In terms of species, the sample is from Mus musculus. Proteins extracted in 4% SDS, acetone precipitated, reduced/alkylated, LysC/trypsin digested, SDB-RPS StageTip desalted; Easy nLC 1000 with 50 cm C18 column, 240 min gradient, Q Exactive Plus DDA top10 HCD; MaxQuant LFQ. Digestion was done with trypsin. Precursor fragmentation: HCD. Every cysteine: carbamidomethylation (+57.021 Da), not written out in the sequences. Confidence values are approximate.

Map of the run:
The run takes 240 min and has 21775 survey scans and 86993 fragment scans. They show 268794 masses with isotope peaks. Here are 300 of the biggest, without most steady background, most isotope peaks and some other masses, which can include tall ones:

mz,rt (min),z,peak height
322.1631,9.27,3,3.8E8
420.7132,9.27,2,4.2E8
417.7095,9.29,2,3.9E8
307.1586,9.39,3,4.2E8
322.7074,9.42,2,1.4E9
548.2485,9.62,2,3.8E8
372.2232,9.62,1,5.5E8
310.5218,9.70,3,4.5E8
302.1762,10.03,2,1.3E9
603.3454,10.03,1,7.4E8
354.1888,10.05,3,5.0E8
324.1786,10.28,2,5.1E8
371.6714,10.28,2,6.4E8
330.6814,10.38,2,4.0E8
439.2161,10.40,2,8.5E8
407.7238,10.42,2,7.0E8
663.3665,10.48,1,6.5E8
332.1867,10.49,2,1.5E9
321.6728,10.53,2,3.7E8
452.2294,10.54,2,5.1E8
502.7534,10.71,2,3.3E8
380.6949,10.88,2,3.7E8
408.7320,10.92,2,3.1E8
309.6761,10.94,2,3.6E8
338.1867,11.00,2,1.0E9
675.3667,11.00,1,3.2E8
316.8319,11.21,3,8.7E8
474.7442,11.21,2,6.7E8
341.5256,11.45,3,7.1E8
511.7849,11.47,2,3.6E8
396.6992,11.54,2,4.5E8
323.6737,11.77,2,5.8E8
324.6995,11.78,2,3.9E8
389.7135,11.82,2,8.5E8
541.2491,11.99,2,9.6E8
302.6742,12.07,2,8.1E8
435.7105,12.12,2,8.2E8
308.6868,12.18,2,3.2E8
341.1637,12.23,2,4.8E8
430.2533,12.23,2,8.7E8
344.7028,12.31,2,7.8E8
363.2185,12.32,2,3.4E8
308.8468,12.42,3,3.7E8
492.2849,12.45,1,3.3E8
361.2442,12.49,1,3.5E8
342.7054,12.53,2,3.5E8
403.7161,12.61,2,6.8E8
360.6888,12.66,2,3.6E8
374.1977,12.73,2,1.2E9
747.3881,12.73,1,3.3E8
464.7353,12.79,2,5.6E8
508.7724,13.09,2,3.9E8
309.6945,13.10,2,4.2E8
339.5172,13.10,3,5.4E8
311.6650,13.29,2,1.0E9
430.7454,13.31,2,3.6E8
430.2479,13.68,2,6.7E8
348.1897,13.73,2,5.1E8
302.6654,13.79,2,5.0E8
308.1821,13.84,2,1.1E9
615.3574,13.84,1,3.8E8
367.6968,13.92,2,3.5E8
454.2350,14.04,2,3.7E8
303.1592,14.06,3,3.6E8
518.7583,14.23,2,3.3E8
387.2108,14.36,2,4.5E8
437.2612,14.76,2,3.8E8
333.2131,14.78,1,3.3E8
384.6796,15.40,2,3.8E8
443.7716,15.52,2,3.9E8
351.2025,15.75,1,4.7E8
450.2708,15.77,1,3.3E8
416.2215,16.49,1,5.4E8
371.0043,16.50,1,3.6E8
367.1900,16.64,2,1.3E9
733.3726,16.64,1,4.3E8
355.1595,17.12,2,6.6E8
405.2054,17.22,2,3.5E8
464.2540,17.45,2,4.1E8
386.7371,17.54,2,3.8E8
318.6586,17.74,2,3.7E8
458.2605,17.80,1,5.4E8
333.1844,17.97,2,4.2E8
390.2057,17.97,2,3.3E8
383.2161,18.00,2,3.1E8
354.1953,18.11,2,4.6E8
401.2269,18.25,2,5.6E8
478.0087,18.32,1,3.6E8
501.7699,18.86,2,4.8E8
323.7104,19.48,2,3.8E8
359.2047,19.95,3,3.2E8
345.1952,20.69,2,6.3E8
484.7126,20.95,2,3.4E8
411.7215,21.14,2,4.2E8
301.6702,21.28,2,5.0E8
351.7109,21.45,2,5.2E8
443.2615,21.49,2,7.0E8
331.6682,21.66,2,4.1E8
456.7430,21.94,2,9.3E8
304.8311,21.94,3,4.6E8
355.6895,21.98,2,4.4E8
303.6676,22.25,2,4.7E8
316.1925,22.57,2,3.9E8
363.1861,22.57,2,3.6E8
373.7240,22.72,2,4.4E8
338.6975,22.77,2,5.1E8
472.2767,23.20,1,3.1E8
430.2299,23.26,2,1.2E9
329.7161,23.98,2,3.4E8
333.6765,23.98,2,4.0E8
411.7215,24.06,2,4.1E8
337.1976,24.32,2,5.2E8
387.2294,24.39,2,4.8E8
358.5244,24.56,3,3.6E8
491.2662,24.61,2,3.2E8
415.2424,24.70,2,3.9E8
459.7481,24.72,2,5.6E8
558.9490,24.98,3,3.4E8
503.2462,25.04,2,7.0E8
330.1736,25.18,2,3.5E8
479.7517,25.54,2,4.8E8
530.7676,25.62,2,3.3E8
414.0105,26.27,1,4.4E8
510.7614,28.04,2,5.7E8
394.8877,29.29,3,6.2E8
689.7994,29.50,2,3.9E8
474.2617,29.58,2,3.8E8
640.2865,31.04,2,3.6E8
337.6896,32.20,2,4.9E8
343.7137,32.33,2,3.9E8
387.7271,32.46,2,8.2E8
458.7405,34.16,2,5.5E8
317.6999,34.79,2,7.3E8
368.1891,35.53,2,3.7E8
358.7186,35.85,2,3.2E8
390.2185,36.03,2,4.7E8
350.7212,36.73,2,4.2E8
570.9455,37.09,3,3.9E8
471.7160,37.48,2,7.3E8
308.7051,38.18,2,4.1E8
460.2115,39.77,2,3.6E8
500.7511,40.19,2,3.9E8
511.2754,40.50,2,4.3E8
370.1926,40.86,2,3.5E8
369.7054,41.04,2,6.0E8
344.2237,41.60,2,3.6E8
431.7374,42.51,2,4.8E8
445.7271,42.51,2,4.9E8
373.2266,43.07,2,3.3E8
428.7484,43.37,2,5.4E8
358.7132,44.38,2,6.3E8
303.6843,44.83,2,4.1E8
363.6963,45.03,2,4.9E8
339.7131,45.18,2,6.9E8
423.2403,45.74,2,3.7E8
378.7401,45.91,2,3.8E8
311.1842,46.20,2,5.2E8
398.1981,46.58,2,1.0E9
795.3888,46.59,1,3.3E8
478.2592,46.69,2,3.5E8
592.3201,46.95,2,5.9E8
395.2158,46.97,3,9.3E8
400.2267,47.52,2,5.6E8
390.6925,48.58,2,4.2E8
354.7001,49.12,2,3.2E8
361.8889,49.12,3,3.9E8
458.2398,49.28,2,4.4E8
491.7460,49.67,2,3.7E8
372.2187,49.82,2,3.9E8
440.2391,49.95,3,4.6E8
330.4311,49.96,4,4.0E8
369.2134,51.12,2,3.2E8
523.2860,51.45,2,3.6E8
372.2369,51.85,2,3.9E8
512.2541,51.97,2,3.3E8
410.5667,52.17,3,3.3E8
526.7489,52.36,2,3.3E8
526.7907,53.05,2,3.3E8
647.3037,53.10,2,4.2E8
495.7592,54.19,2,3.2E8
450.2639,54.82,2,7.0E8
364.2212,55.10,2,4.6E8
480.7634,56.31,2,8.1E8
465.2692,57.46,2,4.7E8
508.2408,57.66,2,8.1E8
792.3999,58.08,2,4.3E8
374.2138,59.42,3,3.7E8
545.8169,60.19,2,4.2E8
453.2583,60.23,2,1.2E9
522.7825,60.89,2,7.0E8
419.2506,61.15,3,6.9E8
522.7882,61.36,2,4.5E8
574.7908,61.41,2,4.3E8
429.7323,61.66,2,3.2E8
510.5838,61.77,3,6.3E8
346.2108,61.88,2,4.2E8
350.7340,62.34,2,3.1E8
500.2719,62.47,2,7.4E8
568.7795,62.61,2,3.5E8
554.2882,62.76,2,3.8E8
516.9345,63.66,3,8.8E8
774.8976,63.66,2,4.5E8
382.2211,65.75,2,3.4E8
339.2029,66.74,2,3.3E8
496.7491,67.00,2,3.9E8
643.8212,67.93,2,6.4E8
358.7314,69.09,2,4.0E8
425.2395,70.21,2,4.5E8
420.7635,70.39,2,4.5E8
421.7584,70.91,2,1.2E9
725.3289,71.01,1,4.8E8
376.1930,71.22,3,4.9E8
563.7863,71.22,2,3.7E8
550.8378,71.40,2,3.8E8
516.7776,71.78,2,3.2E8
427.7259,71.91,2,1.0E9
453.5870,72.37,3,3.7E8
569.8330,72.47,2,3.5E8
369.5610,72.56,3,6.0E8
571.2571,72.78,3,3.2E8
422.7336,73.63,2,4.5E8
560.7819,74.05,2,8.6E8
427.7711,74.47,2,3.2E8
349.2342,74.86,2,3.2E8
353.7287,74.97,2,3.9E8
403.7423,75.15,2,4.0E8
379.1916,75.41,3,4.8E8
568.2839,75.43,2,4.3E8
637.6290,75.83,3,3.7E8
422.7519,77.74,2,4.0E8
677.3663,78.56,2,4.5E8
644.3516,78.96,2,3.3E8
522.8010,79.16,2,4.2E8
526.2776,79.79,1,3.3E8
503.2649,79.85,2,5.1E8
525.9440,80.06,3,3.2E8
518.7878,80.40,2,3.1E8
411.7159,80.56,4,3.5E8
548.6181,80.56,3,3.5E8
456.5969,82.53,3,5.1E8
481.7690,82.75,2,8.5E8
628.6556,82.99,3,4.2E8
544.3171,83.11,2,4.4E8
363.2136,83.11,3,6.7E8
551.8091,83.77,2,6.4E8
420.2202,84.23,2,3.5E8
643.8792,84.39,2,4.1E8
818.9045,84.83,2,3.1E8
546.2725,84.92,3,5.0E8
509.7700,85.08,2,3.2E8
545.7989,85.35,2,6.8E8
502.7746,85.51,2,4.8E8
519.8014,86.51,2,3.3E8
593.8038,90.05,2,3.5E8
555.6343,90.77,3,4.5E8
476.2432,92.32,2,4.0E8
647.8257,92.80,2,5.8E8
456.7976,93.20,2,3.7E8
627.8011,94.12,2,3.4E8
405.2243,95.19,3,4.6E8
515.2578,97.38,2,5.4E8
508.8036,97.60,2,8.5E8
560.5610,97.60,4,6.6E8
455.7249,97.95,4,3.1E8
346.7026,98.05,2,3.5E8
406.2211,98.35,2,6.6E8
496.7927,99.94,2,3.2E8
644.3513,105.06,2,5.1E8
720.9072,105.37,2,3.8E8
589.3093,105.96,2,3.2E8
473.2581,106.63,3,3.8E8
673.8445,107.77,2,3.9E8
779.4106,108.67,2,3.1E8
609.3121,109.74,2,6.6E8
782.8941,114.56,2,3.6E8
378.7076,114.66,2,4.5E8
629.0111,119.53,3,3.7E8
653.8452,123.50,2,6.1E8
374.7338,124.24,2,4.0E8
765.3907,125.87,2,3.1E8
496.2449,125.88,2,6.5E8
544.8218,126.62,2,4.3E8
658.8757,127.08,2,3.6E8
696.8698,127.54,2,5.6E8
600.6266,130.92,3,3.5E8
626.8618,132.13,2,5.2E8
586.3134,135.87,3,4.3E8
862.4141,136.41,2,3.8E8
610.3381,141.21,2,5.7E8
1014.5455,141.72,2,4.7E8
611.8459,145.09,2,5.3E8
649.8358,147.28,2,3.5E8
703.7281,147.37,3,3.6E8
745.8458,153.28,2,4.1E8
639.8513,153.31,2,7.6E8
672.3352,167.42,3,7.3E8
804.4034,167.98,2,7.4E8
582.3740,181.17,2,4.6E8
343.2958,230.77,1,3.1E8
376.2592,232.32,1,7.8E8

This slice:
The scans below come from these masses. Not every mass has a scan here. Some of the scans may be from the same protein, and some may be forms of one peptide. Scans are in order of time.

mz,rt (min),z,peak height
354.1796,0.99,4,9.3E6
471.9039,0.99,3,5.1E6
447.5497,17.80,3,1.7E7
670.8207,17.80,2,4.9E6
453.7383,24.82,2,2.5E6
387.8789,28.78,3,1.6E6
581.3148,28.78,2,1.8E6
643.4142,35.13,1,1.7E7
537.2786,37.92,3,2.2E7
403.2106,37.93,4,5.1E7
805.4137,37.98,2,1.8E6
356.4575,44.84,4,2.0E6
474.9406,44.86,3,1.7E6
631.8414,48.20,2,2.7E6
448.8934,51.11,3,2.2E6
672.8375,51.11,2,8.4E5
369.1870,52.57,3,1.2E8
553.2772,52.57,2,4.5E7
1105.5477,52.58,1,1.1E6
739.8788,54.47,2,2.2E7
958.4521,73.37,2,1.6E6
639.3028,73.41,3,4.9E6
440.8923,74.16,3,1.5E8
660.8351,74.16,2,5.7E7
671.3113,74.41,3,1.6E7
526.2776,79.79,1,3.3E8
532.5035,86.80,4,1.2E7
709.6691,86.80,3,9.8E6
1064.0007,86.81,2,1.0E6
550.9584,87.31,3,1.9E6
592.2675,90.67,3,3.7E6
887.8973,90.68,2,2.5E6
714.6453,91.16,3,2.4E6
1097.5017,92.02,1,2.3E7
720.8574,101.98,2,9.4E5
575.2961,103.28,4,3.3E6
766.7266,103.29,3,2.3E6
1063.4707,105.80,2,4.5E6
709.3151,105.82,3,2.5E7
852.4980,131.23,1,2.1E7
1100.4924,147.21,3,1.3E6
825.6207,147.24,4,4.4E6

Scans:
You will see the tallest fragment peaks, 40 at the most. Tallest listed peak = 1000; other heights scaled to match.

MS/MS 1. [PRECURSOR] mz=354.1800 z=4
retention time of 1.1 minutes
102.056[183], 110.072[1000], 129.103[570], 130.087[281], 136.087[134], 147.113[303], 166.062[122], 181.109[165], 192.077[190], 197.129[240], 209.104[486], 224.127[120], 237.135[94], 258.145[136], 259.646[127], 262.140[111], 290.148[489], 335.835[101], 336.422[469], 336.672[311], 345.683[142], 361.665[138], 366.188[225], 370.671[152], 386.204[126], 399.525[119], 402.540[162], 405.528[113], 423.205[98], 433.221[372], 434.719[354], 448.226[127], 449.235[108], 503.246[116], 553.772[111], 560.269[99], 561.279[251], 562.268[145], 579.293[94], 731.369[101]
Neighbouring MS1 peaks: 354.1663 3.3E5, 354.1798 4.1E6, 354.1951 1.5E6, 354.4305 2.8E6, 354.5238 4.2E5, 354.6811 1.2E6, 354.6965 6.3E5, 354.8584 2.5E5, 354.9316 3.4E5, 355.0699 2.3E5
Candidate: AHVTHHSRPEDK, very high
Protein: H-2 class I histocompatibility antigen, K-B alpha chain (H2-K1, P01901)
Assigned peaks: imm. E 102.056, imm. H 110.072, y1-H2O 129.103, y1-NH3 130.087, y1 147.113, a2 181.109, b2 209.104, int HV 237.135, y2 262.140, y7³⁺ 290.148, y8³⁺ 335.835, y11⁴⁺ 336.422, y11⁴⁺ 13C 336.672, y6²⁺ 366.188, y10³⁺ 402.540, b11³⁺ 423.205, y7²⁺ 434.719, y11³⁺ 448.226, y8²⁺ 503.246, y9²⁺ 553.772, y6 731.369

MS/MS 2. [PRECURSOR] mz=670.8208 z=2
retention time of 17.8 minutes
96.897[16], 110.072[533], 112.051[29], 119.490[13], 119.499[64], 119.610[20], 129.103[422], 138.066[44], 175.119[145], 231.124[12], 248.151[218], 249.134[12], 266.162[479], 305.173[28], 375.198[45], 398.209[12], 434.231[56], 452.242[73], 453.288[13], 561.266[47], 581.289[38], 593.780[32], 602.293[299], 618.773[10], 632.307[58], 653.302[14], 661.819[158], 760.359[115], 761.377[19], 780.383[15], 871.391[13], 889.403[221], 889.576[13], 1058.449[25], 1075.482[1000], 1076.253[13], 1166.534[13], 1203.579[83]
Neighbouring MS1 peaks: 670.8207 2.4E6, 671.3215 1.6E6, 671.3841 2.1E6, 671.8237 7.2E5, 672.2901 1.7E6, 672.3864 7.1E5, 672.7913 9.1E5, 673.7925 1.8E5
Candidate: HKWEQAGEAER, very high
Protein: H-2 class I histocompatibility antigen, K-B alpha chain (H2-K1, P01901)
Assigned peaks: imm. H 110.072, y1 175.119, b2-H2O 248.151, b2-NH3 249.134, b2 266.162, y3 375.198, b3-H2O 434.231, b3 452.242, y5 561.266, b4 581.289, y10-NH3²⁺ 593.780, y10²⁺ 602.293, y6 632.307, p-H2O²⁺ 661.819, y7 760.359, b6 780.383, y8-H2O 871.391, y8 889.403, y9-NH3 1058.449, y9 1075.482, b10 1166.534, y10 1203.579

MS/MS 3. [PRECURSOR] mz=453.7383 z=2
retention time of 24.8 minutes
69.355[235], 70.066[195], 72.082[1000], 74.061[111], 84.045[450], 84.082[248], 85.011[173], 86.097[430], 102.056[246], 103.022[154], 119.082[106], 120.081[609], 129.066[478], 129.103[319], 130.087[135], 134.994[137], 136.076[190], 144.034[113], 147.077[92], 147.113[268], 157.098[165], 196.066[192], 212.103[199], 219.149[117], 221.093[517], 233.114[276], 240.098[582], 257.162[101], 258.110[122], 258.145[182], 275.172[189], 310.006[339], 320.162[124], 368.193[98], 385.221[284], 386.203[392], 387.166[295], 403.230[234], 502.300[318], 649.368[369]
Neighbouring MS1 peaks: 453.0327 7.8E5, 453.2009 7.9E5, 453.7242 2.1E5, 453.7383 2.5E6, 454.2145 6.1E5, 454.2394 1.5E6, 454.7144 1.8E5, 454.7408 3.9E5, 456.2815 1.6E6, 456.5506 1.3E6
Candidate: EQFVQQK, very high
Protein: Golgin A3 (Golga3, E9QP99)
Assigned peaks: imm. V 72.082, imm. E-H2O 84.045, imm. K-NH3 84.082, a1 102.056, imm. F 120.081, y1-H2O 129.103, y1-NH3 130.087, y1 147.113, b2-H2O 240.098, y2-H2O 257.162, b2 258.110, y2-NH3 258.145, y2 275.172, y3-H2O 385.221, y3-NH3 386.203, b3-H2O 387.166, y3 403.230, y4 502.300, y5 649.368

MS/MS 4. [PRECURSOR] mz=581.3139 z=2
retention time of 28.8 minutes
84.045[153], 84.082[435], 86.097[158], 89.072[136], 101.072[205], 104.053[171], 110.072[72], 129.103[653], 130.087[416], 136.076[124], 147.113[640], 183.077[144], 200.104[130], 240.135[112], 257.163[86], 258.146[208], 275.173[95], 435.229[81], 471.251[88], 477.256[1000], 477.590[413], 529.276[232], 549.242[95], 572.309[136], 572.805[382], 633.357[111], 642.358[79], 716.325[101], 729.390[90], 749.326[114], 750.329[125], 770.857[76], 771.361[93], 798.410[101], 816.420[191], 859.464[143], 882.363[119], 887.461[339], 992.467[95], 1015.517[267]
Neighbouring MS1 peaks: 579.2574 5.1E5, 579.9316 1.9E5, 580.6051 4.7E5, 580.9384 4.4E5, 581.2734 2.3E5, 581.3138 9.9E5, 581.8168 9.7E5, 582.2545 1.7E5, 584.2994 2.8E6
Candidate: RLGSDLSSAQK, very high
Protein: Golgin A3 (Golga3, E9QP99)
Assigned peaks: imm. Q-NH3 84.045, imm. K-NH3 84.082, imm. L/I 86.097, imm. Q 101.072, y1-H2O 129.103, y1-NH3 130.087, y1 147.113, int AQ 200.104, y2-H2O 257.163, y2-NH3 258.146, y2 275.173, b9-H2O²⁺ 435.229, b5 529.276, p-H2O²⁺ 572.309, p-NH3²⁺ 572.805, y6 633.357, b6 642.358, b7 729.390, b8-H2O 798.410, b8 816.420, a9 859.464, b9 887.461, b10 1015.517

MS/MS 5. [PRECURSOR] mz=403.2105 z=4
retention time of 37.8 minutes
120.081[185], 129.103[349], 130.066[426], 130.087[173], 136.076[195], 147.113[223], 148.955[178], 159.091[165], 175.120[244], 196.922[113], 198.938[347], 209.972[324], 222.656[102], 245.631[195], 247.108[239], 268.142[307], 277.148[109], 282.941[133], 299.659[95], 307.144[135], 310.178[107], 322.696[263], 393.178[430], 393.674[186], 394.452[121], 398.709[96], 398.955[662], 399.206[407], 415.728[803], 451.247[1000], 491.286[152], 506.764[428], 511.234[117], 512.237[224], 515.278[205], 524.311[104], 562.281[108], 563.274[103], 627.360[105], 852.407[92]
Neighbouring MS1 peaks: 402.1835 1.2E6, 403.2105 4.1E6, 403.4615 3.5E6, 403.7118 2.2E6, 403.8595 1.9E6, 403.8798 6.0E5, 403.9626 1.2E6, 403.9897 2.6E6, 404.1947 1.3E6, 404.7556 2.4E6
Candidate: HKWEQAGEAERLR, very high
Protein: H-2 class I histocompatibility antigen, K-B alpha chain (H2-K1, P01901)
Assigned peaks: imm. W 159.091, y1 175.120, y3²⁺ 222.656, y5²⁺ 322.696, p-H2O⁴⁺ 398.709, p-NH3⁴⁺ 398.955, p-NH3⁴⁺ 13C 399.206, y7²⁺ 415.728, y8²⁺ 451.247, y9-NH3²⁺ 506.764, y9²⁺ 515.278, b4-H2O 563.274, y5-NH3 627.360

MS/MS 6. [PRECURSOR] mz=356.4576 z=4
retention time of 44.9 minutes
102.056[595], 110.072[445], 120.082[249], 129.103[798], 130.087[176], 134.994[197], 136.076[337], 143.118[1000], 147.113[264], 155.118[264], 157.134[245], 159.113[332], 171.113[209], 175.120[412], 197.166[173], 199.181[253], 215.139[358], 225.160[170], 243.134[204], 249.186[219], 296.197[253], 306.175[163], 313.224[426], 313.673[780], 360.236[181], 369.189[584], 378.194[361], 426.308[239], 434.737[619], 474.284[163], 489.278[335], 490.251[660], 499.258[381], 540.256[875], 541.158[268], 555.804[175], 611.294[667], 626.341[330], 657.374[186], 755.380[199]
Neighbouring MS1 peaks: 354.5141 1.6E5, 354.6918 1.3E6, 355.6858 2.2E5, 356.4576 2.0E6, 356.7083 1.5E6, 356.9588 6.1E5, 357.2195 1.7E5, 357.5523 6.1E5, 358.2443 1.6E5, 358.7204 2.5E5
Candidate: KLALELEHERGK, very high
Protein: Golgin A3 (Golga3, E9QP99)
Assigned peaks: imm. E 102.056, imm. H 110.072, y1-H2O 129.103, y1-NH3 130.087, y1 147.113, int LE-CO 215.139, b2-NH3 225.160, int LE 243.134, b3-NH3 296.197, b3 313.224, y5²⁺ 313.673, y3 360.236, y6-H2O²⁺ 369.189, y6²⁺ 378.194, b4 426.308, y7²⁺ 434.737, y4 489.278, y8-H2O²⁺ 490.251, y8²⁺ 499.258, y9²⁺ 555.804, y5 626.341, y6 755.380

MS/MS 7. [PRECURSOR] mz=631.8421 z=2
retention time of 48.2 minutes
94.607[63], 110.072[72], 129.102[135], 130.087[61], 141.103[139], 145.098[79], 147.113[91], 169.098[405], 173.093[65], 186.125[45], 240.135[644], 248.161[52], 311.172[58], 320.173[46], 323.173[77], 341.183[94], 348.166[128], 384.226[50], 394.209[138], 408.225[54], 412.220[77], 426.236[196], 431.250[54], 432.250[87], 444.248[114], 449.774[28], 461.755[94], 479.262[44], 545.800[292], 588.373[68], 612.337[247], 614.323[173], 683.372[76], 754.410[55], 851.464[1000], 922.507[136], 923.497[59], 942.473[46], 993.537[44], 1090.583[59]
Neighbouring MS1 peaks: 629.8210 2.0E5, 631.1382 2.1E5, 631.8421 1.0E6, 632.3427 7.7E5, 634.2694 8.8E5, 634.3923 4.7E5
Candidate: TAPAAPAAPAPAEK, very high
Protein: Histone H1.4 (H1-4, P43274)
Assigned peaks: y1-H2O 129.102, y1-NH3 130.087, int AP-CO 141.103, a2 145.098, y1 147.113, int AP 169.098, b2 173.093, int APA 240.135, int APAA 311.172, b4-H2O 323.173, b4 341.183, a5 384.226, b5-H2O 394.209, int PAAPA 408.225, b5 412.220, y9²⁺ 426.236, y4 444.248, y10²⁺ 461.755, int PAAPAA 479.262, y12²⁺ 545.800, y6 612.337, y7 683.372, y8 754.410, y9 851.464, y10 922.507, y11 993.537, y12 1090.583

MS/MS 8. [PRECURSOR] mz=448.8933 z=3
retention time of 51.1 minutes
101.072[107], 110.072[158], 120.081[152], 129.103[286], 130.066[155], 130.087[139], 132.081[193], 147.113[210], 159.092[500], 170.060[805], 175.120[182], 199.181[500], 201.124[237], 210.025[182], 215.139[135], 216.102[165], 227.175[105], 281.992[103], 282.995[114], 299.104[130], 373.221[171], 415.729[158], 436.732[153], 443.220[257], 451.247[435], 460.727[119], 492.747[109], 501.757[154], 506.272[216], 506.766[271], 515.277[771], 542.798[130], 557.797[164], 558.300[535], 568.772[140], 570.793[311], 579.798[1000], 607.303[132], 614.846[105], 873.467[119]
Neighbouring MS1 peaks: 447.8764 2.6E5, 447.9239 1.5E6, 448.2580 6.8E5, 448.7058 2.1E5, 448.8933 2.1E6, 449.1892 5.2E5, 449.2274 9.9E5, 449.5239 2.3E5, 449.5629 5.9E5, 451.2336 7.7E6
Against scan 5, this peptide measures about 265.15 Da lighter. The peaks in common include that scan's y1, y7²⁺, y8²⁺ and y9²⁺.
Candidate: WEQAGEAERLR, very high
Protein: H-2 class I histocompatibility antigen, K-B alpha chain (H2-K1, P01901)
Assigned peaks: imm. Q 101.072, imm. W 159.092, y1 175.120, y7²⁺ 415.729, p-NH3³⁺ 443.220, y8²⁺ 451.247, y9-H2O²⁺ 506.272, y9-NH3²⁺ 506.766, y9²⁺ 515.277, y10-H2O²⁺ 570.793, y10²⁺ 579.798

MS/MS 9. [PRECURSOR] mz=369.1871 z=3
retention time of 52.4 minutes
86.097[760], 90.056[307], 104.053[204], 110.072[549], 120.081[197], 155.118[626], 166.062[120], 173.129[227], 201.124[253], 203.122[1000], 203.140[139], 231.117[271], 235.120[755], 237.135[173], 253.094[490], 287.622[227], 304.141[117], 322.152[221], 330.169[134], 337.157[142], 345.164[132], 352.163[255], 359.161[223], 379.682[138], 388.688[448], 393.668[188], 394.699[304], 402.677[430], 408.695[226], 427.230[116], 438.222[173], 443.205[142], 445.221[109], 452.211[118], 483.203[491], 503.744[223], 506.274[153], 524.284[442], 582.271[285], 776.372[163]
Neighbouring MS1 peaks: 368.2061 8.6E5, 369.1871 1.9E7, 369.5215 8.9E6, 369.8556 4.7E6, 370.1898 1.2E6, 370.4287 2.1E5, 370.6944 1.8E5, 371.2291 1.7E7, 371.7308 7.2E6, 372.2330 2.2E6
Candidate: VMVHDPHSLA, very high
Protein: H-2 class I histocompatibility antigen, K-B alpha chain (H2-K1, P01901)
Assigned peaks: imm. L/I 86.097, y1 90.056, imm. M 104.053, imm. H 110.072, int SL-CO 173.129, int SL 201.124, a2 203.122, y2 203.140, b2 231.117, int PH 235.120, int VH 237.135, int HD 253.094, int PHS-H2O 304.141, int PHS 322.152, int VHD 352.163, y7-H2O²⁺ 379.682, y7²⁺ 388.688, b7²⁺ 408.695, y4 427.230, y8²⁺ 438.222, b8-H2O²⁺ 443.205, b8²⁺ 452.211, int MVHD 483.203, y9²⁺ 503.744, y5-H2O 506.274, y5 524.284, b5 582.271, y7 776.372

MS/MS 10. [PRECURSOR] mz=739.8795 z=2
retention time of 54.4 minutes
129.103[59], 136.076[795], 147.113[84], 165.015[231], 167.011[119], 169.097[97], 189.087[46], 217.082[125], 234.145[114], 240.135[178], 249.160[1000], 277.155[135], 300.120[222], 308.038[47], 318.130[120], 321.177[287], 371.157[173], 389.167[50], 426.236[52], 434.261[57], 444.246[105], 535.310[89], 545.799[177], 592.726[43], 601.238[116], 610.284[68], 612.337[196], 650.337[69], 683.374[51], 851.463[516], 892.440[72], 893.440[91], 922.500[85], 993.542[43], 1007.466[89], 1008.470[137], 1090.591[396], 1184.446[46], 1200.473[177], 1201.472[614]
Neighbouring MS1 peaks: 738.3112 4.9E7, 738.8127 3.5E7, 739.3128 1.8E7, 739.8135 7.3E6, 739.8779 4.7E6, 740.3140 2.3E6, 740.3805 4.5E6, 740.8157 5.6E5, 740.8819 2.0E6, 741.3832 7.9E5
Against scan 7, the neutral mass is about 216.07 Da heavier. Shared peaks include scan 7's y6, y7, y9, y9²⁺, y10, y11, y12 and y12²⁺. Moved by the same mass: that scan's b2 to 389.167 (b4 here).
Candidate: SETAPAAPAAPAPAEK, very high
Protein: Histone H1.4 (H1-4, P43274)
Assigned peaks: y1-H2O 129.103, y1 147.113, a2 189.087, b2 217.082, int APA 240.135, b3-H2O 300.120, b3 318.130, b4-H2O 371.157, b4 389.167, y9²⁺ 426.236, y4 444.246, y12²⁺ 545.799, b7-H2O 610.284, y6 612.337, y7 683.374, y9 851.463, y10 922.500, y11 993.542, y12 1090.591

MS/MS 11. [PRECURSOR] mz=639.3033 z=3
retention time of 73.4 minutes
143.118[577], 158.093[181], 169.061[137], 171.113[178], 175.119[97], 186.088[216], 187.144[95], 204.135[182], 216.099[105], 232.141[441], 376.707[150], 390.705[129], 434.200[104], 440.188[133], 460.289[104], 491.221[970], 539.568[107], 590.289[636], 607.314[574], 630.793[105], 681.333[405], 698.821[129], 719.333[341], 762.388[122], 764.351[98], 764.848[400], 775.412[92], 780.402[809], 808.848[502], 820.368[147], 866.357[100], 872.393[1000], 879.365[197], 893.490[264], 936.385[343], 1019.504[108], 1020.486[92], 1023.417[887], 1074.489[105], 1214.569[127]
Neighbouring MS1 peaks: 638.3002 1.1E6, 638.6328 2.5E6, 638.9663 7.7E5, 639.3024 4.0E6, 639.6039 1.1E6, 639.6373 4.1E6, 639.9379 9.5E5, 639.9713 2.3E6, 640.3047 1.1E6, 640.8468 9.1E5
Candidate: GGSHTIQVISGCEVGSDGR, very high
Protein: H-2 class I histocompatibility antigen, K-B alpha chain (H2-K1, P01901)
Assigned peaks: y1-NH3 158.093, y1 175.119, y2 232.141, b8²⁺ 390.705, y4 434.200, b5 440.188, y5 491.221, y6 590.289, b7 681.333, y7 719.333, b8-H2O 762.388, b8 780.402, y8 879.365, b9 893.490, y9 936.385, y10 1023.417

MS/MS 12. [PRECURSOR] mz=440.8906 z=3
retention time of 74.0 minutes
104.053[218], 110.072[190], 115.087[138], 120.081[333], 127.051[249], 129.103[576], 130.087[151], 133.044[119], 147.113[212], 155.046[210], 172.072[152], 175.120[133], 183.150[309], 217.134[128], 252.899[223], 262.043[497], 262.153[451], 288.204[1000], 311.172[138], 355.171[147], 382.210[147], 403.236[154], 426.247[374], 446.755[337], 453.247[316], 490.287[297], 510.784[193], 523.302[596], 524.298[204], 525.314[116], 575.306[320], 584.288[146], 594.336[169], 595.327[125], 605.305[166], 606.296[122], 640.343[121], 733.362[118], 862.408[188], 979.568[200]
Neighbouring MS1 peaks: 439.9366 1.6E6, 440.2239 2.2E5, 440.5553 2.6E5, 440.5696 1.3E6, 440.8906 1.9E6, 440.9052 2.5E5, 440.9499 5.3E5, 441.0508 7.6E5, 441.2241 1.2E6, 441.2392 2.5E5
Candidate: GNEQSFRVDLR, high
Protein: H-2 class I histocompatibility antigen, K-B alpha chain (H2-K1, P01901) (or a close relative)
Assigned peaks: imm. F 120.081, b2-NH3 155.046, b2 172.072, y1 175.120, y2 288.204, y7²⁺ 446.755, y8²⁺ 510.784, y9²⁺ 575.306

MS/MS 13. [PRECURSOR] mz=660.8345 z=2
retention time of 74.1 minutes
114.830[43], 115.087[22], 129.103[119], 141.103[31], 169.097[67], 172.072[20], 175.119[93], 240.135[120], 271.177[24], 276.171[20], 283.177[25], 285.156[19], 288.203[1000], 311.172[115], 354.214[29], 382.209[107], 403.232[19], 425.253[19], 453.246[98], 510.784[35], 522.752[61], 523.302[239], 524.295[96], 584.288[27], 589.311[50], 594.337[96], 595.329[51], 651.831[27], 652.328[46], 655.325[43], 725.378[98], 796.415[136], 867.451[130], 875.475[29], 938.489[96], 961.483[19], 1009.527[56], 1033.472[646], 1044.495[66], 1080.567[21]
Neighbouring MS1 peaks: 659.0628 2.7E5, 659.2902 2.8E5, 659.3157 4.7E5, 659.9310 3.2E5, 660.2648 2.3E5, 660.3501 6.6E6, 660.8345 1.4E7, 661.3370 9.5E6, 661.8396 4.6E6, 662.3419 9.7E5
Same neutral mass as scan 12, in a different charge state and at about the same time. Shared peaks include scan 12's b2, y1, y2 and y8²⁺.
Candidate: GNEQSFRVDLR, high
Protein: H-2 class I histocompatibility antigen, K-B alpha chain (H2-K1, P01901) (or a close relative)
Assigned peaks: b2 172.072, y1 175.119, y2-NH3 271.177, y2 288.203, y3 403.232, y8²⁺ 510.784, p-H2O²⁺ 651.831, p-NH3²⁺ 652.328, y7-NH3 875.475, b9 1033.472
Likely interfering peptide: AAPAAAAAMAPPGPR/2 at m/z 660.35, with b3 240.135, b4 311.172, b5 382.209, b6 453.246, y5 523.302, y6 594.337, y7 725.378, y8 796.415, y9 867.451, y10 938.489, y11 1009.527, y12 1080.567

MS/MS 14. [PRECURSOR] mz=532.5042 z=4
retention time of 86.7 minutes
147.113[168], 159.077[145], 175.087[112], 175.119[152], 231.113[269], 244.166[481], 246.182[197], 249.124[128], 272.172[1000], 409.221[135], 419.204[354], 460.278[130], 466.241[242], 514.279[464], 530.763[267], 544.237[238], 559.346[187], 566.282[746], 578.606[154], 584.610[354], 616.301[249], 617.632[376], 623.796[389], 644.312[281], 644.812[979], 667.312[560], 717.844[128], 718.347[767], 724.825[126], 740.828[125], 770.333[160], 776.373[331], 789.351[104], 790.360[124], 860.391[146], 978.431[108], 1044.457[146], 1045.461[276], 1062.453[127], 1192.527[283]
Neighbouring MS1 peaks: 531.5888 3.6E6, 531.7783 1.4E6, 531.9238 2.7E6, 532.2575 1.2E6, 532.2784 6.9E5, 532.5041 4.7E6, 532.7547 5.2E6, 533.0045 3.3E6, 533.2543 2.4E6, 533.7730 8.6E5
Candidate: EFVRFDSDAENPRYEPR, very high
Protein: H-2 class I histocompatibility antigen, K-B alpha chain (H2-K1, P01901) (or a close relative)
Assigned peaks: y1 175.119, a2 249.124, y2 272.172, y6²⁺ 409.221, int RFD 419.204, y7²⁺ 466.241, b4-H2O 514.279, y8²⁺ 530.763, y9²⁺ 566.282, y14³⁺ 584.610, y15³⁺ 617.632, y10²⁺ 623.796, y11²⁺ 667.312, y12²⁺ 724.825, b6-H2O 776.373, y13-H2O²⁺ 789.351, b8-H2O 978.431

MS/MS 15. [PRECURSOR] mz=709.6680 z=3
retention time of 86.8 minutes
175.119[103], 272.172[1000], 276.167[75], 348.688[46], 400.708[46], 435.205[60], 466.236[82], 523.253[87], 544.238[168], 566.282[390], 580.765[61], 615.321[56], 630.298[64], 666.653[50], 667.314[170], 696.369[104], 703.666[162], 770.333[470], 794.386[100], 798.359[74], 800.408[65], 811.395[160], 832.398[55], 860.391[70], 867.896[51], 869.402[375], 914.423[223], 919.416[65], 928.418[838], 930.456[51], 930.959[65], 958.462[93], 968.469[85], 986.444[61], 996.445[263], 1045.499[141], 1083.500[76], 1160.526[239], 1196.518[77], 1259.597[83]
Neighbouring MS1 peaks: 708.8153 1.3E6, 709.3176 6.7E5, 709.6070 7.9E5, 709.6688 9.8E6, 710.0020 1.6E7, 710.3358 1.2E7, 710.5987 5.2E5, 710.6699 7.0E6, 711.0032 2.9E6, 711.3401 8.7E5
The same neutral mass as scan 14, at another charge and at about the same time. Shared peaks include scan 14's y1, y2, y9²⁺ and y11²⁺.
Candidate: EFVRFDSDAENPRYEPR, high
Protein: H-2 class I histocompatibility antigen, K-B alpha chain (H2-K1, P01901) (or a close relative)
Assigned peaks: y1 175.119, y2 272.172, y6-NH3²⁺ 400.708, y9²⁺ 566.282, y16³⁺ 666.653, y11²⁺ 667.314, p-H2O³⁺ 703.666, b6 794.386, y13²⁺ 798.359, y6-NH3 800.408, y14-NH3²⁺ 867.896, b15-H2O²⁺ 919.416, b15²⁺ 928.418, b8 996.445, b10 1196.518

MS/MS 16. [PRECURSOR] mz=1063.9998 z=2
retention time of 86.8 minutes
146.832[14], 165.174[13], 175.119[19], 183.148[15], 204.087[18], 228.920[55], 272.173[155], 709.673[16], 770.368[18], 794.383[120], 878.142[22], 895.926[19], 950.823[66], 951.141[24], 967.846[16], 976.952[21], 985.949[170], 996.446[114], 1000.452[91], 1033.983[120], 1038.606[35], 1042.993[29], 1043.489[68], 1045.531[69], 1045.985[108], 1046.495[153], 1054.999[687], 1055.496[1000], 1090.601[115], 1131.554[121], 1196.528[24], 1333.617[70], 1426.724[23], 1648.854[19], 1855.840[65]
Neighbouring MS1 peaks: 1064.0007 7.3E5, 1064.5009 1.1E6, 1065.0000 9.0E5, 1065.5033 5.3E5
The same neutral mass as scan 15, in a different charge state and at about the same time. The peaks in common include that scan's b6, b8, b10, y1 and y2.
Candidate: EFVRFDSDAENPRYEPR, high
Protein: H-2 class I histocompatibility antigen, K-B alpha chain (H2-K1, P01901) (or a close relative)
Assigned peaks: y1 175.119, y2 272.173, b6 794.383, b16²⁺ 976.952, b8 996.446, y8-NH3 1043.489, p-H2O²⁺ 1054.999, p-NH3²⁺ 1055.496, y9 1131.554, b10 1196.528, y11 1333.617, b15 1855.840

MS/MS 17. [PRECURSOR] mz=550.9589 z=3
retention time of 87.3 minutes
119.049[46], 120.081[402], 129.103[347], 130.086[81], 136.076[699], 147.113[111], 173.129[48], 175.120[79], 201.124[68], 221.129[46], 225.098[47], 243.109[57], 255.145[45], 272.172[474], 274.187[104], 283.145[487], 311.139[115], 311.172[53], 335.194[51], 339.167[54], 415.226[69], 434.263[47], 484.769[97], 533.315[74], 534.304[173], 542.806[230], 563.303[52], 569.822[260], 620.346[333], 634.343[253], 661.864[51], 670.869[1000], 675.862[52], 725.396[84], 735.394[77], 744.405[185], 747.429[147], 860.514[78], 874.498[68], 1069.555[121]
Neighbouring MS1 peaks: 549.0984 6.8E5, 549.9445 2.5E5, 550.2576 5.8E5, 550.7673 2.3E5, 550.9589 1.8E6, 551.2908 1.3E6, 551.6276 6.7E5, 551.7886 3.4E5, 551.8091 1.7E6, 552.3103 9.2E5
Candidate: YFTTAVSRPGLGEPR, very high
Protein: a variant or close relative of H-2 class I histocompatibility antigen, K-B alpha chain (H2-K1, P01901)
Assigned peaks: imm. F 120.081, imm. Y 136.076, y1 175.120, y2-NH3 255.145, y2 272.172, a2 283.145, b2 311.139, y9²⁺ 484.769, y10²⁺ 534.304, y11²⁺ 569.822, y12²⁺ 620.346, y13-H2O²⁺ 661.864, y13²⁺ 670.869, y7 725.396, y14-H2O²⁺ 735.394, y14²⁺ 744.405
Likely interfering peptide: QNLIAEVSTK/2 at m/z 551.81, with y1 147.113, b2 243.109, y3 335.194, y4 434.263, y5 563.303, y6 634.343, y7 747.429, y8 860.514

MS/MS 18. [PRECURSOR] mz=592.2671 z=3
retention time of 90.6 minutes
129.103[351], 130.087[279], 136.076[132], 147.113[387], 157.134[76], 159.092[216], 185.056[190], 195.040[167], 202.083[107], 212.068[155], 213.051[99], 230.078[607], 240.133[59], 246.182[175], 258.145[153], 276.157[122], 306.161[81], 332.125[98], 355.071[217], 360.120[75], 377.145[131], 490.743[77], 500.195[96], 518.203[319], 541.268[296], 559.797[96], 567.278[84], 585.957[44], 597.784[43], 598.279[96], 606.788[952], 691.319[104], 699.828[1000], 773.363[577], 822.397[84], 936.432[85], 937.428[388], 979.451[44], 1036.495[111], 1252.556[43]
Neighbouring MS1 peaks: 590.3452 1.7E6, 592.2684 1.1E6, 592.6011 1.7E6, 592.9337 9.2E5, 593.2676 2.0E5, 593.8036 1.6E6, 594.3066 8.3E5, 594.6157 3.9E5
Candidate: DNFWMTRQEYQEK, very high
Protein: Actin-related protein 2 (Actr2, P61161)
Assigned peaks: y1-H2O 129.103, y1-NH3 130.087, imm. Y 136.076, y1 147.113, imm. W 159.092, a2 202.083, b2-H2O 212.068, b2-NH3 213.051, b2 230.078, y2-H2O 258.145, y2 276.157, b3-NH3 360.120, b3 377.145, y7²⁺ 490.743, y8²⁺ 541.268, y4 567.278, y9-H2O²⁺ 597.784, y9-NH3²⁺ 598.279, y9²⁺ 606.788, y10-NH3²⁺ 691.319, y10²⁺ 699.828, y11²⁺ 773.363

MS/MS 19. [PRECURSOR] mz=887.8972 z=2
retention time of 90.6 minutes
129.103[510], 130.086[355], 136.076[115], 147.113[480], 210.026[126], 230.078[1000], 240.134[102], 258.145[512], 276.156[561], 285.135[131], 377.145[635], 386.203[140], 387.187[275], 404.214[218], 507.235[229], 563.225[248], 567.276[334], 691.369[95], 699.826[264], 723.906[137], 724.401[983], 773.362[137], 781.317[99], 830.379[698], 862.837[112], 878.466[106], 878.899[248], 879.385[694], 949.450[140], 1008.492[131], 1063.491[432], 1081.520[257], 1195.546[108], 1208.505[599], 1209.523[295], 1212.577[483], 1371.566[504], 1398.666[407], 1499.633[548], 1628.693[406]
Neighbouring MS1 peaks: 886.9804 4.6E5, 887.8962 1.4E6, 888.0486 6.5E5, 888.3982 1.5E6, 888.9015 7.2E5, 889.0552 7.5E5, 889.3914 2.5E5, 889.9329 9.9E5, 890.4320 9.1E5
Same neutral mass as scan 18, in a different charge state and at about the same time. The peaks in common include scan 18's b2, b3, y1, y2, y4, y10²⁺ and y11²⁺.
Candidate: DNFWMTRQEYQEK, very high
Protein: Actin-related protein 2 (Actr2, P61161)
Assigned peaks: y1-H2O 129.103, y1-NH3 130.086, imm. Y 136.076, y1 147.113, b2 230.078, y2-H2O 258.145, y2 276.156, b3 377.145, y3-H2O 386.203, y3-NH3 387.187, y3 404.214, b4 563.225, y4 567.276, y10²⁺ 699.826, y11²⁺ 773.362, y12²⁺ 830.379, p-H2O²⁺ 878.899, p-NH3²⁺ 879.385, y8 1081.520, y9-NH3 1195.546, b9 1208.505, y9 1212.577, b10 1371.566, y10 1398.666, b11 1499.633, b12 1628.693

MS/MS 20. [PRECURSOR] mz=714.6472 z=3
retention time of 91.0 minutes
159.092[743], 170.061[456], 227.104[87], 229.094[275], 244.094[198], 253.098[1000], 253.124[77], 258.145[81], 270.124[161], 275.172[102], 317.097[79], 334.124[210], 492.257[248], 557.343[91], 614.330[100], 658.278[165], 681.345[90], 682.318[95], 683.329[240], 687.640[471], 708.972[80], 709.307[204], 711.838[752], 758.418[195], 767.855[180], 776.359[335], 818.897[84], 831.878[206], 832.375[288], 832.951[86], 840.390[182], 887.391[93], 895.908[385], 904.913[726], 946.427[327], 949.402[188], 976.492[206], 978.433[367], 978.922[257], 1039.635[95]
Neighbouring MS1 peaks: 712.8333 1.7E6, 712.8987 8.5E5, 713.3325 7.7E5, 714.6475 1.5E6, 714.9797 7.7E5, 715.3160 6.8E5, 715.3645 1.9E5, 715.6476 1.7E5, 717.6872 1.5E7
Candidate: WM[+15.9949]EQEGPEYWERETQK, very high
Protein: H-2 class I histocompatibility antigen, K-B alpha chain (H2-K1, P01901) (or a close relative)
Assigned peaks: imm. W 159.092, int PE 227.104, y2-NH3 258.145, b2-CH4SO 270.124, y2 275.172, b2 334.124, y10²⁺ 683.329, p-NH3³⁺ 708.972, y11²⁺ 711.838, y12-NH3²⁺ 767.855, y12²⁺ 776.359, y13-NH3²⁺ 831.878, y13-NH3²⁺ 13C 832.375, y13²⁺ 840.390, y14-H2O²⁺ 895.908, y14²⁺ 904.913, y15-CH4SO²⁺ 946.427, y7 976.492, y15²⁺ 978.433

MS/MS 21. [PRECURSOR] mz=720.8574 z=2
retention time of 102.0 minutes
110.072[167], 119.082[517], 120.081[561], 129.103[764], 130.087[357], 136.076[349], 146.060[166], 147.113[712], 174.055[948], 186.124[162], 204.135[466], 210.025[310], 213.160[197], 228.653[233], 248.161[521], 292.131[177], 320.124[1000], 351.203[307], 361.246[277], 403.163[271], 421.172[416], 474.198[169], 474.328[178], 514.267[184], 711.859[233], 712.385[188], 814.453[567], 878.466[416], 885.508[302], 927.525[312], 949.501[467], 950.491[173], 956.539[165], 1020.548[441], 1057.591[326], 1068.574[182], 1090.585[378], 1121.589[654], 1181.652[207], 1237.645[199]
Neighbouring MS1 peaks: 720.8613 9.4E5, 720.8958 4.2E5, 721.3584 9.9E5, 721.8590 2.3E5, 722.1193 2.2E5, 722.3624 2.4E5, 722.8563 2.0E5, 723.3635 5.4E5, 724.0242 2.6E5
Candidate: TW[+31.9898]TAADM[+15.9949]AALITK, high
Protein: H-2 class I histocompatibility antigen, K-B alpha chain (H2-K1, P01901) (or a close relative)
Assigned peaks: y1-H2O 129.103, y1-NH3 130.087, y1 147.113, y2 248.161, a2 292.131, b2 320.124, y3 361.246, b3-H2O 403.163, b3 421.172, b4-H2O 474.198, y4 474.328, p-H2O²⁺ 711.859, y8 878.466, y9-CH4SO 885.508, y9 949.501, y10-CH4SO 956.539, y10 1020.548, y11-CH4SO 1057.591, y11 1121.589

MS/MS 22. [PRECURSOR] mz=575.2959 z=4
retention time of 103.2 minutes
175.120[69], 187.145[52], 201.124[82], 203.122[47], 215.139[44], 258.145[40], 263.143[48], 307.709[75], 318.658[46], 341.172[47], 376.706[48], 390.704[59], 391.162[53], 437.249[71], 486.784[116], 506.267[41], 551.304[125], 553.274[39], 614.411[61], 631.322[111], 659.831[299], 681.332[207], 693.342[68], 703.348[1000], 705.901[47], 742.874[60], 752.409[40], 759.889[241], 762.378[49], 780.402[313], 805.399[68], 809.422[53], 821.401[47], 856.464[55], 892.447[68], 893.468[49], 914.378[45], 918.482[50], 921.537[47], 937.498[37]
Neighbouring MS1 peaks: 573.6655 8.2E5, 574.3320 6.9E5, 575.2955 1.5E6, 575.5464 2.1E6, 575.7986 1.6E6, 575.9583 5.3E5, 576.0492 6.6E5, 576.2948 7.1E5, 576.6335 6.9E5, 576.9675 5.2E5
Compared with scan 11, this peptide measures about 382.27 Da heavier. The peaks in common include that scan's b7, b8, b8²⁺ and y1. Moved by the same mass: scan 11's y2 to 614.411 (y5 here).
Candidate: GGSHTIQVISGCEVGSDGRLLR, very high
Protein: H-2 class I histocompatibility antigen, K-B alpha chain (H2-K1, P01901)
Assigned peaks: y1 175.120, int TI-CO 187.145, int IS 201.124, int TI 215.139, int ISG 258.145, y5²⁺ 307.709, b7²⁺ 341.172, b8²⁺ 390.704, y8²⁺ 437.249, y9²⁺ 486.784, y10²⁺ 551.304, b6 553.274, y5 614.411, y11²⁺ 631.322, y12²⁺ 659.831, b7 681.332, y13²⁺ 703.348, a8 752.409, y14²⁺ 759.889, b8 780.402, y15²⁺ 809.422, y8-NH3 856.464

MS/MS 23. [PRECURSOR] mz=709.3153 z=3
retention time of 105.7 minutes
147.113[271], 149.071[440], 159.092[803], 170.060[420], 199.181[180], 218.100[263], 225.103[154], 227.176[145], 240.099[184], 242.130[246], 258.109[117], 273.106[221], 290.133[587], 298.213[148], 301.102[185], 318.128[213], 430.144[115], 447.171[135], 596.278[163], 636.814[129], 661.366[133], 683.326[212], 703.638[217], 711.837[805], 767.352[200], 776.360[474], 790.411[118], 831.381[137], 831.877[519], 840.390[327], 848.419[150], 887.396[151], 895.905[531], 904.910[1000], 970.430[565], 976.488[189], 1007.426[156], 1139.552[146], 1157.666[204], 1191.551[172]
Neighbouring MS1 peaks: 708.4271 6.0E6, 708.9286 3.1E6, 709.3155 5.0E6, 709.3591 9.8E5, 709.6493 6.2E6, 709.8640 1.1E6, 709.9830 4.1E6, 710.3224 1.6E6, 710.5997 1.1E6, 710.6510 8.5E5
Against scan 20, this peptide measures about 16.00 Da lighter. The peaks in common include scan 20's y7, y10²⁺, y11²⁺, y12²⁺, y13²⁺ and y14²⁺. Shifted by that mass, divided by the ion's charge: scan 20's b2 to 318.128, y15²⁺ to 970.430.
Candidate: WMEQEGPEYWERETQK, very high
Protein: H-2 class I histocompatibility antigen, K-B alpha chain (H2-K1, P01901) (or a close relative)
Assigned peaks: y1 147.113, imm. W 159.092, int EQ-H2O 240.099, int EQ 258.109, a2 290.133, b2 318.128, b3 447.171, y5 661.366, y10²⁺ 683.326, p-NH3³⁺ 703.638, y11²⁺ 711.837, y12-H2O²⁺ 767.352, y12²⁺ 776.360, y6 790.411, y13-H2O²⁺ 831.381, y13-NH3²⁺ 831.877, y13²⁺ 840.390, y14-H2O²⁺ 895.905, y14²⁺ 904.910, y15²⁺ 970.430, y7 976.488, y8 1139.552

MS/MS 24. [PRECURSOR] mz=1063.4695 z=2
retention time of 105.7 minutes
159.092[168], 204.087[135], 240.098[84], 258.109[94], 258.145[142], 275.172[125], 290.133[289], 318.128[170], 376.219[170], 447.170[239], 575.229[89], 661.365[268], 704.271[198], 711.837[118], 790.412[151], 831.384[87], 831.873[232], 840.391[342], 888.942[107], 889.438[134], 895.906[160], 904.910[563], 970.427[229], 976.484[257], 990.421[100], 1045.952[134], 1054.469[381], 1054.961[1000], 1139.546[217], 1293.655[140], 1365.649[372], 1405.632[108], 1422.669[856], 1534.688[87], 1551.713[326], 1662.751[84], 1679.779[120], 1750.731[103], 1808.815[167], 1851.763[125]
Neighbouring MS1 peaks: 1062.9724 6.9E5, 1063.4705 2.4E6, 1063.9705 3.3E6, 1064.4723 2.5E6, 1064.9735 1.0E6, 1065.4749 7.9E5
Same neutral mass as scan 23, in a different charge state and at about the same time. Recurring here: scan 23's y5, y6, y7, y8, y11²⁺, y13²⁺, y14²⁺ and y15²⁺.
Candidate: WMEQEGPEYWERETQK, very high
Protein: H-2 class I histocompatibility antigen, K-B alpha chain (H2-K1, P01901) (or a close relative)
Assigned peaks: imm. W 159.092, int EQ-H2O 240.098, int EQ 258.109, y2-NH3 258.145, y2 275.172, a2 290.133, b2 318.128, y3 376.219, b3 447.170, b4 575.229, y5 661.365, b5 704.271, y11²⁺ 711.837, y6 790.412, y13-H2O²⁺ 831.384, y13-NH3²⁺ 831.873, y13²⁺ 840.391, y14-H2O²⁺ 895.906, y14²⁺ 904.910, y15²⁺ 970.427, y7 976.484, b15²⁺ 990.421, p-H2O²⁺ 1054.469, p-NH3²⁺ 1054.961, y8 1139.546, y10 1365.649, y11-NH3 1405.632, y11 1422.669, y12-NH3 1534.688, y12 1551.713, y13-NH3 1662.751, y13 1679.779, b13 1750.731, y14 1808.815, b14 1851.763

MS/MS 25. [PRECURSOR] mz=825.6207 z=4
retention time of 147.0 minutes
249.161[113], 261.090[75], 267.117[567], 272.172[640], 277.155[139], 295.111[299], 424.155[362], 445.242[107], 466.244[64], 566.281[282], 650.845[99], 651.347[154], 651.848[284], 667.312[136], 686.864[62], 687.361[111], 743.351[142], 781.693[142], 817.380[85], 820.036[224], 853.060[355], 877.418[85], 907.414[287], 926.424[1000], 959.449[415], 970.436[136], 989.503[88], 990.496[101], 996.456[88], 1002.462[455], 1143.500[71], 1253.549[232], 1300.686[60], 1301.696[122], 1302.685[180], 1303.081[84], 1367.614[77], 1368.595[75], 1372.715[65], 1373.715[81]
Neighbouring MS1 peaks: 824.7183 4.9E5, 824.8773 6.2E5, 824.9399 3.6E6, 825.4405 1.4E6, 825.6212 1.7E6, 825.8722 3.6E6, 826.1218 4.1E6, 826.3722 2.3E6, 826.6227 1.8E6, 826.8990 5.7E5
Compared with scan 14, the neutral mass is about 1172.47 Da heavier. Recurring here: that scan's y2, y7²⁺, y9²⁺ and y11²⁺.
Candidate: YMEVGYVDDTEFVRFDSDAENPRYEPR, very high
Protein: H-2 class I histocompatibility antigen, K-B alpha chain (H2-K1, P01901)
Assigned peaks: int ME 261.090, a2 267.117, y2 272.172, b2 295.111, b3 424.155, y7²⁺ 466.244, y9²⁺ 566.281, y11²⁺ 667.312, y18³⁺ 743.351, y19³⁺ 781.693, y20³⁺ 820.036, y21³⁺ 853.060, y22³⁺ 907.414, b15²⁺ 926.424, y24³⁺ 959.449, y25³⁺ 1002.462, b23²⁺ 1368.595

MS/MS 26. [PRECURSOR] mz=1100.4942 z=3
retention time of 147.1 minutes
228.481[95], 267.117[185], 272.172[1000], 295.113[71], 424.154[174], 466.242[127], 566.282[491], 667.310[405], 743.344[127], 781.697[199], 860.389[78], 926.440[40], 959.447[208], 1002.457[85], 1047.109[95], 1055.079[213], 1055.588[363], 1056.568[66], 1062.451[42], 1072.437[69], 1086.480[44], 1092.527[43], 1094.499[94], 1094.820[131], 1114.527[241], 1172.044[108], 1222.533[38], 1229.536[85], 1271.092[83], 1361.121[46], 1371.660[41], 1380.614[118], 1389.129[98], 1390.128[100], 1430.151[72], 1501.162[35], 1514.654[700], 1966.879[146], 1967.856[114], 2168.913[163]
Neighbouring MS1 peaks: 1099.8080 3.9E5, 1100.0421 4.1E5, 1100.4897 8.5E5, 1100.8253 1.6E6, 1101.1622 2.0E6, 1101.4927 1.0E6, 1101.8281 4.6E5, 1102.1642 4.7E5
The same neutral mass as scan 25, in a different charge state and at about the same time. Recurring here: that scan's b2, b3, y2, y7²⁺, y9²⁺, y11²⁺, y24³⁺ and y25³⁺.
Candidate: YMEVGYVDDTEFVRFDSDAENPRYEPR, high
Protein: H-2 class I histocompatibility antigen, K-B alpha chain (H2-K1, P01901)
Assigned peaks: a2 267.117, y2 272.172, b2 295.113, b3 424.154, y7²⁺ 466.242, y9²⁺ 566.282, y11²⁺ 667.310, y24³⁺ 959.447, y25³⁺ 1002.457, b9 1072.437, p-H2O³⁺ 1094.499, p-NH3³⁺ 1094.820, y18²⁺ 1114.527, y19²⁺ 1172.044, y23-NH3²⁺ 1380.614, y23²⁺ 1389.129, y24-NH3²⁺ 1430.151, b25²⁺ 1514.654, b16 1966.879, b18 2168.913

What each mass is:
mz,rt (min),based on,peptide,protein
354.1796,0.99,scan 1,AHVTHHSRPEDK,H2-K1
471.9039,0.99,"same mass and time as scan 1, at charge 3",AHVTHHSRPEDK,H2-K1
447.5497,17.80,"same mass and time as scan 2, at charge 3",HKWEQAGEAER,H2-K1
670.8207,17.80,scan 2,HKWEQAGEAER,H2-K1
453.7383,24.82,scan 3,EQFVQQK,Golga3
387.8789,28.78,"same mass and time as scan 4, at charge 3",RLGSDLSSAQK,Golga3
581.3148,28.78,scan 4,RLGSDLSSAQK,Golga3
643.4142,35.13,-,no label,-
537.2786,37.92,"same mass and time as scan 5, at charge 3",HKWEQAGEAERLR,H2-K1
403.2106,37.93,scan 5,HKWEQAGEAERLR,H2-K1
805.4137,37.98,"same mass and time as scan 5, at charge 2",HKWEQAGEAERLR,H2-K1
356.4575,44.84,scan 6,KLALELEHERGK,Golga3
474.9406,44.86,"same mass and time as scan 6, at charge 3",KLALELEHERGK,Golga3
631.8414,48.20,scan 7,TAPAAPAAPAPAEK,H1-4
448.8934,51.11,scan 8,WEQAGEAERLR,H2-K1
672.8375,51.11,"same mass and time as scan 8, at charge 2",WEQAGEAERLR,H2-K1
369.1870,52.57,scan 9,VMVHDPHSLA,H2-K1
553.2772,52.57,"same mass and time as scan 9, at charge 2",VMVHDPHSLA,H2-K1
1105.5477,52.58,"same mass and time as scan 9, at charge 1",VMVHDPHSLA,H2-K1
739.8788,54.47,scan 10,SETAPAAPAAPAPAEK,H1-4
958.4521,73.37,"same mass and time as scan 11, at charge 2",GGSHTIQVISGCEVGSDGR,H2-K1
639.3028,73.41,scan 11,GGSHTIQVISGCEVGSDGR,H2-K1
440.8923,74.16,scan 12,GNEQSFRVDLR,H2-K1 (or a close relative)
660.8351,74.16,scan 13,GNEQSFRVDLR,H2-K1 (or a close relative)
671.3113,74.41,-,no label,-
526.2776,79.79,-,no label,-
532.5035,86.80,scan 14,EFVRFDSDAENPRYEPR,H2-K1 (or a close relative)
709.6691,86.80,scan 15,EFVRFDSDAENPRYEPR,H2-K1 (or a close relative)
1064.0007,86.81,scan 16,EFVRFDSDAENPRYEPR,H2-K1 (or a close relative)
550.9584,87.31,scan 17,YFTTAVSRPGLGEPR,a variant or close relative of H2-K1
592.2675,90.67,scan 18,DNFWMTRQEYQEK,Actr2
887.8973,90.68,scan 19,DNFWMTRQEYQEK,Actr2
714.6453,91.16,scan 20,WM[+15.9949]EQEGPEYWERETQK,H2-K1 (or a close relative)
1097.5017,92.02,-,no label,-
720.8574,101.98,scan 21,TW[+31.9898]TAADM[+15.9949]AALITK,H2-K1 (or a close relative)
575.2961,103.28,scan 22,GGSHTIQVISGCEVGSDGRLLR,H2-K1
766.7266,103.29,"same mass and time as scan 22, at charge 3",GGSHTIQVISGCEVGSDGRLLR,H2-K1
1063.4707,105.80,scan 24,WMEQEGPEYWERETQK,H2-K1 (or a close relative)
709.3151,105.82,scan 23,WMEQEGPEYWERETQK,H2-K1 (or a close relative)
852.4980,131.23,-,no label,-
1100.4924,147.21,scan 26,YMEVGYVDDTEFVRFDSDAENPRYEPR,H2-K1
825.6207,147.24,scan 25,YMEVGYVDDTEFVRFDSDAENPRYEPR,H2-K1

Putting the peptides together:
- Scans 1, 2, 5, 8, 9, 11, 12, 13, 14, 15, 16, 17, 20, 21, 22, 23, 24, 25 and 26: 13 peptides of H-2 class I histocompatibility antigen, K-B alpha chain (H2-K1, P01901) or of its close relatives.
- Scans 3, 4 and 6: 3 peptides of Golgin A3 (Golga3, E9QP99). These scans cover residues 839-845, 976-986 and 1105-1116 of its 1487 residues.
- Scans 7 and 10: 2 peptides of Histone H1.4 (H1-4, P43274). These scans cover residues 2-17 of its 219 residues.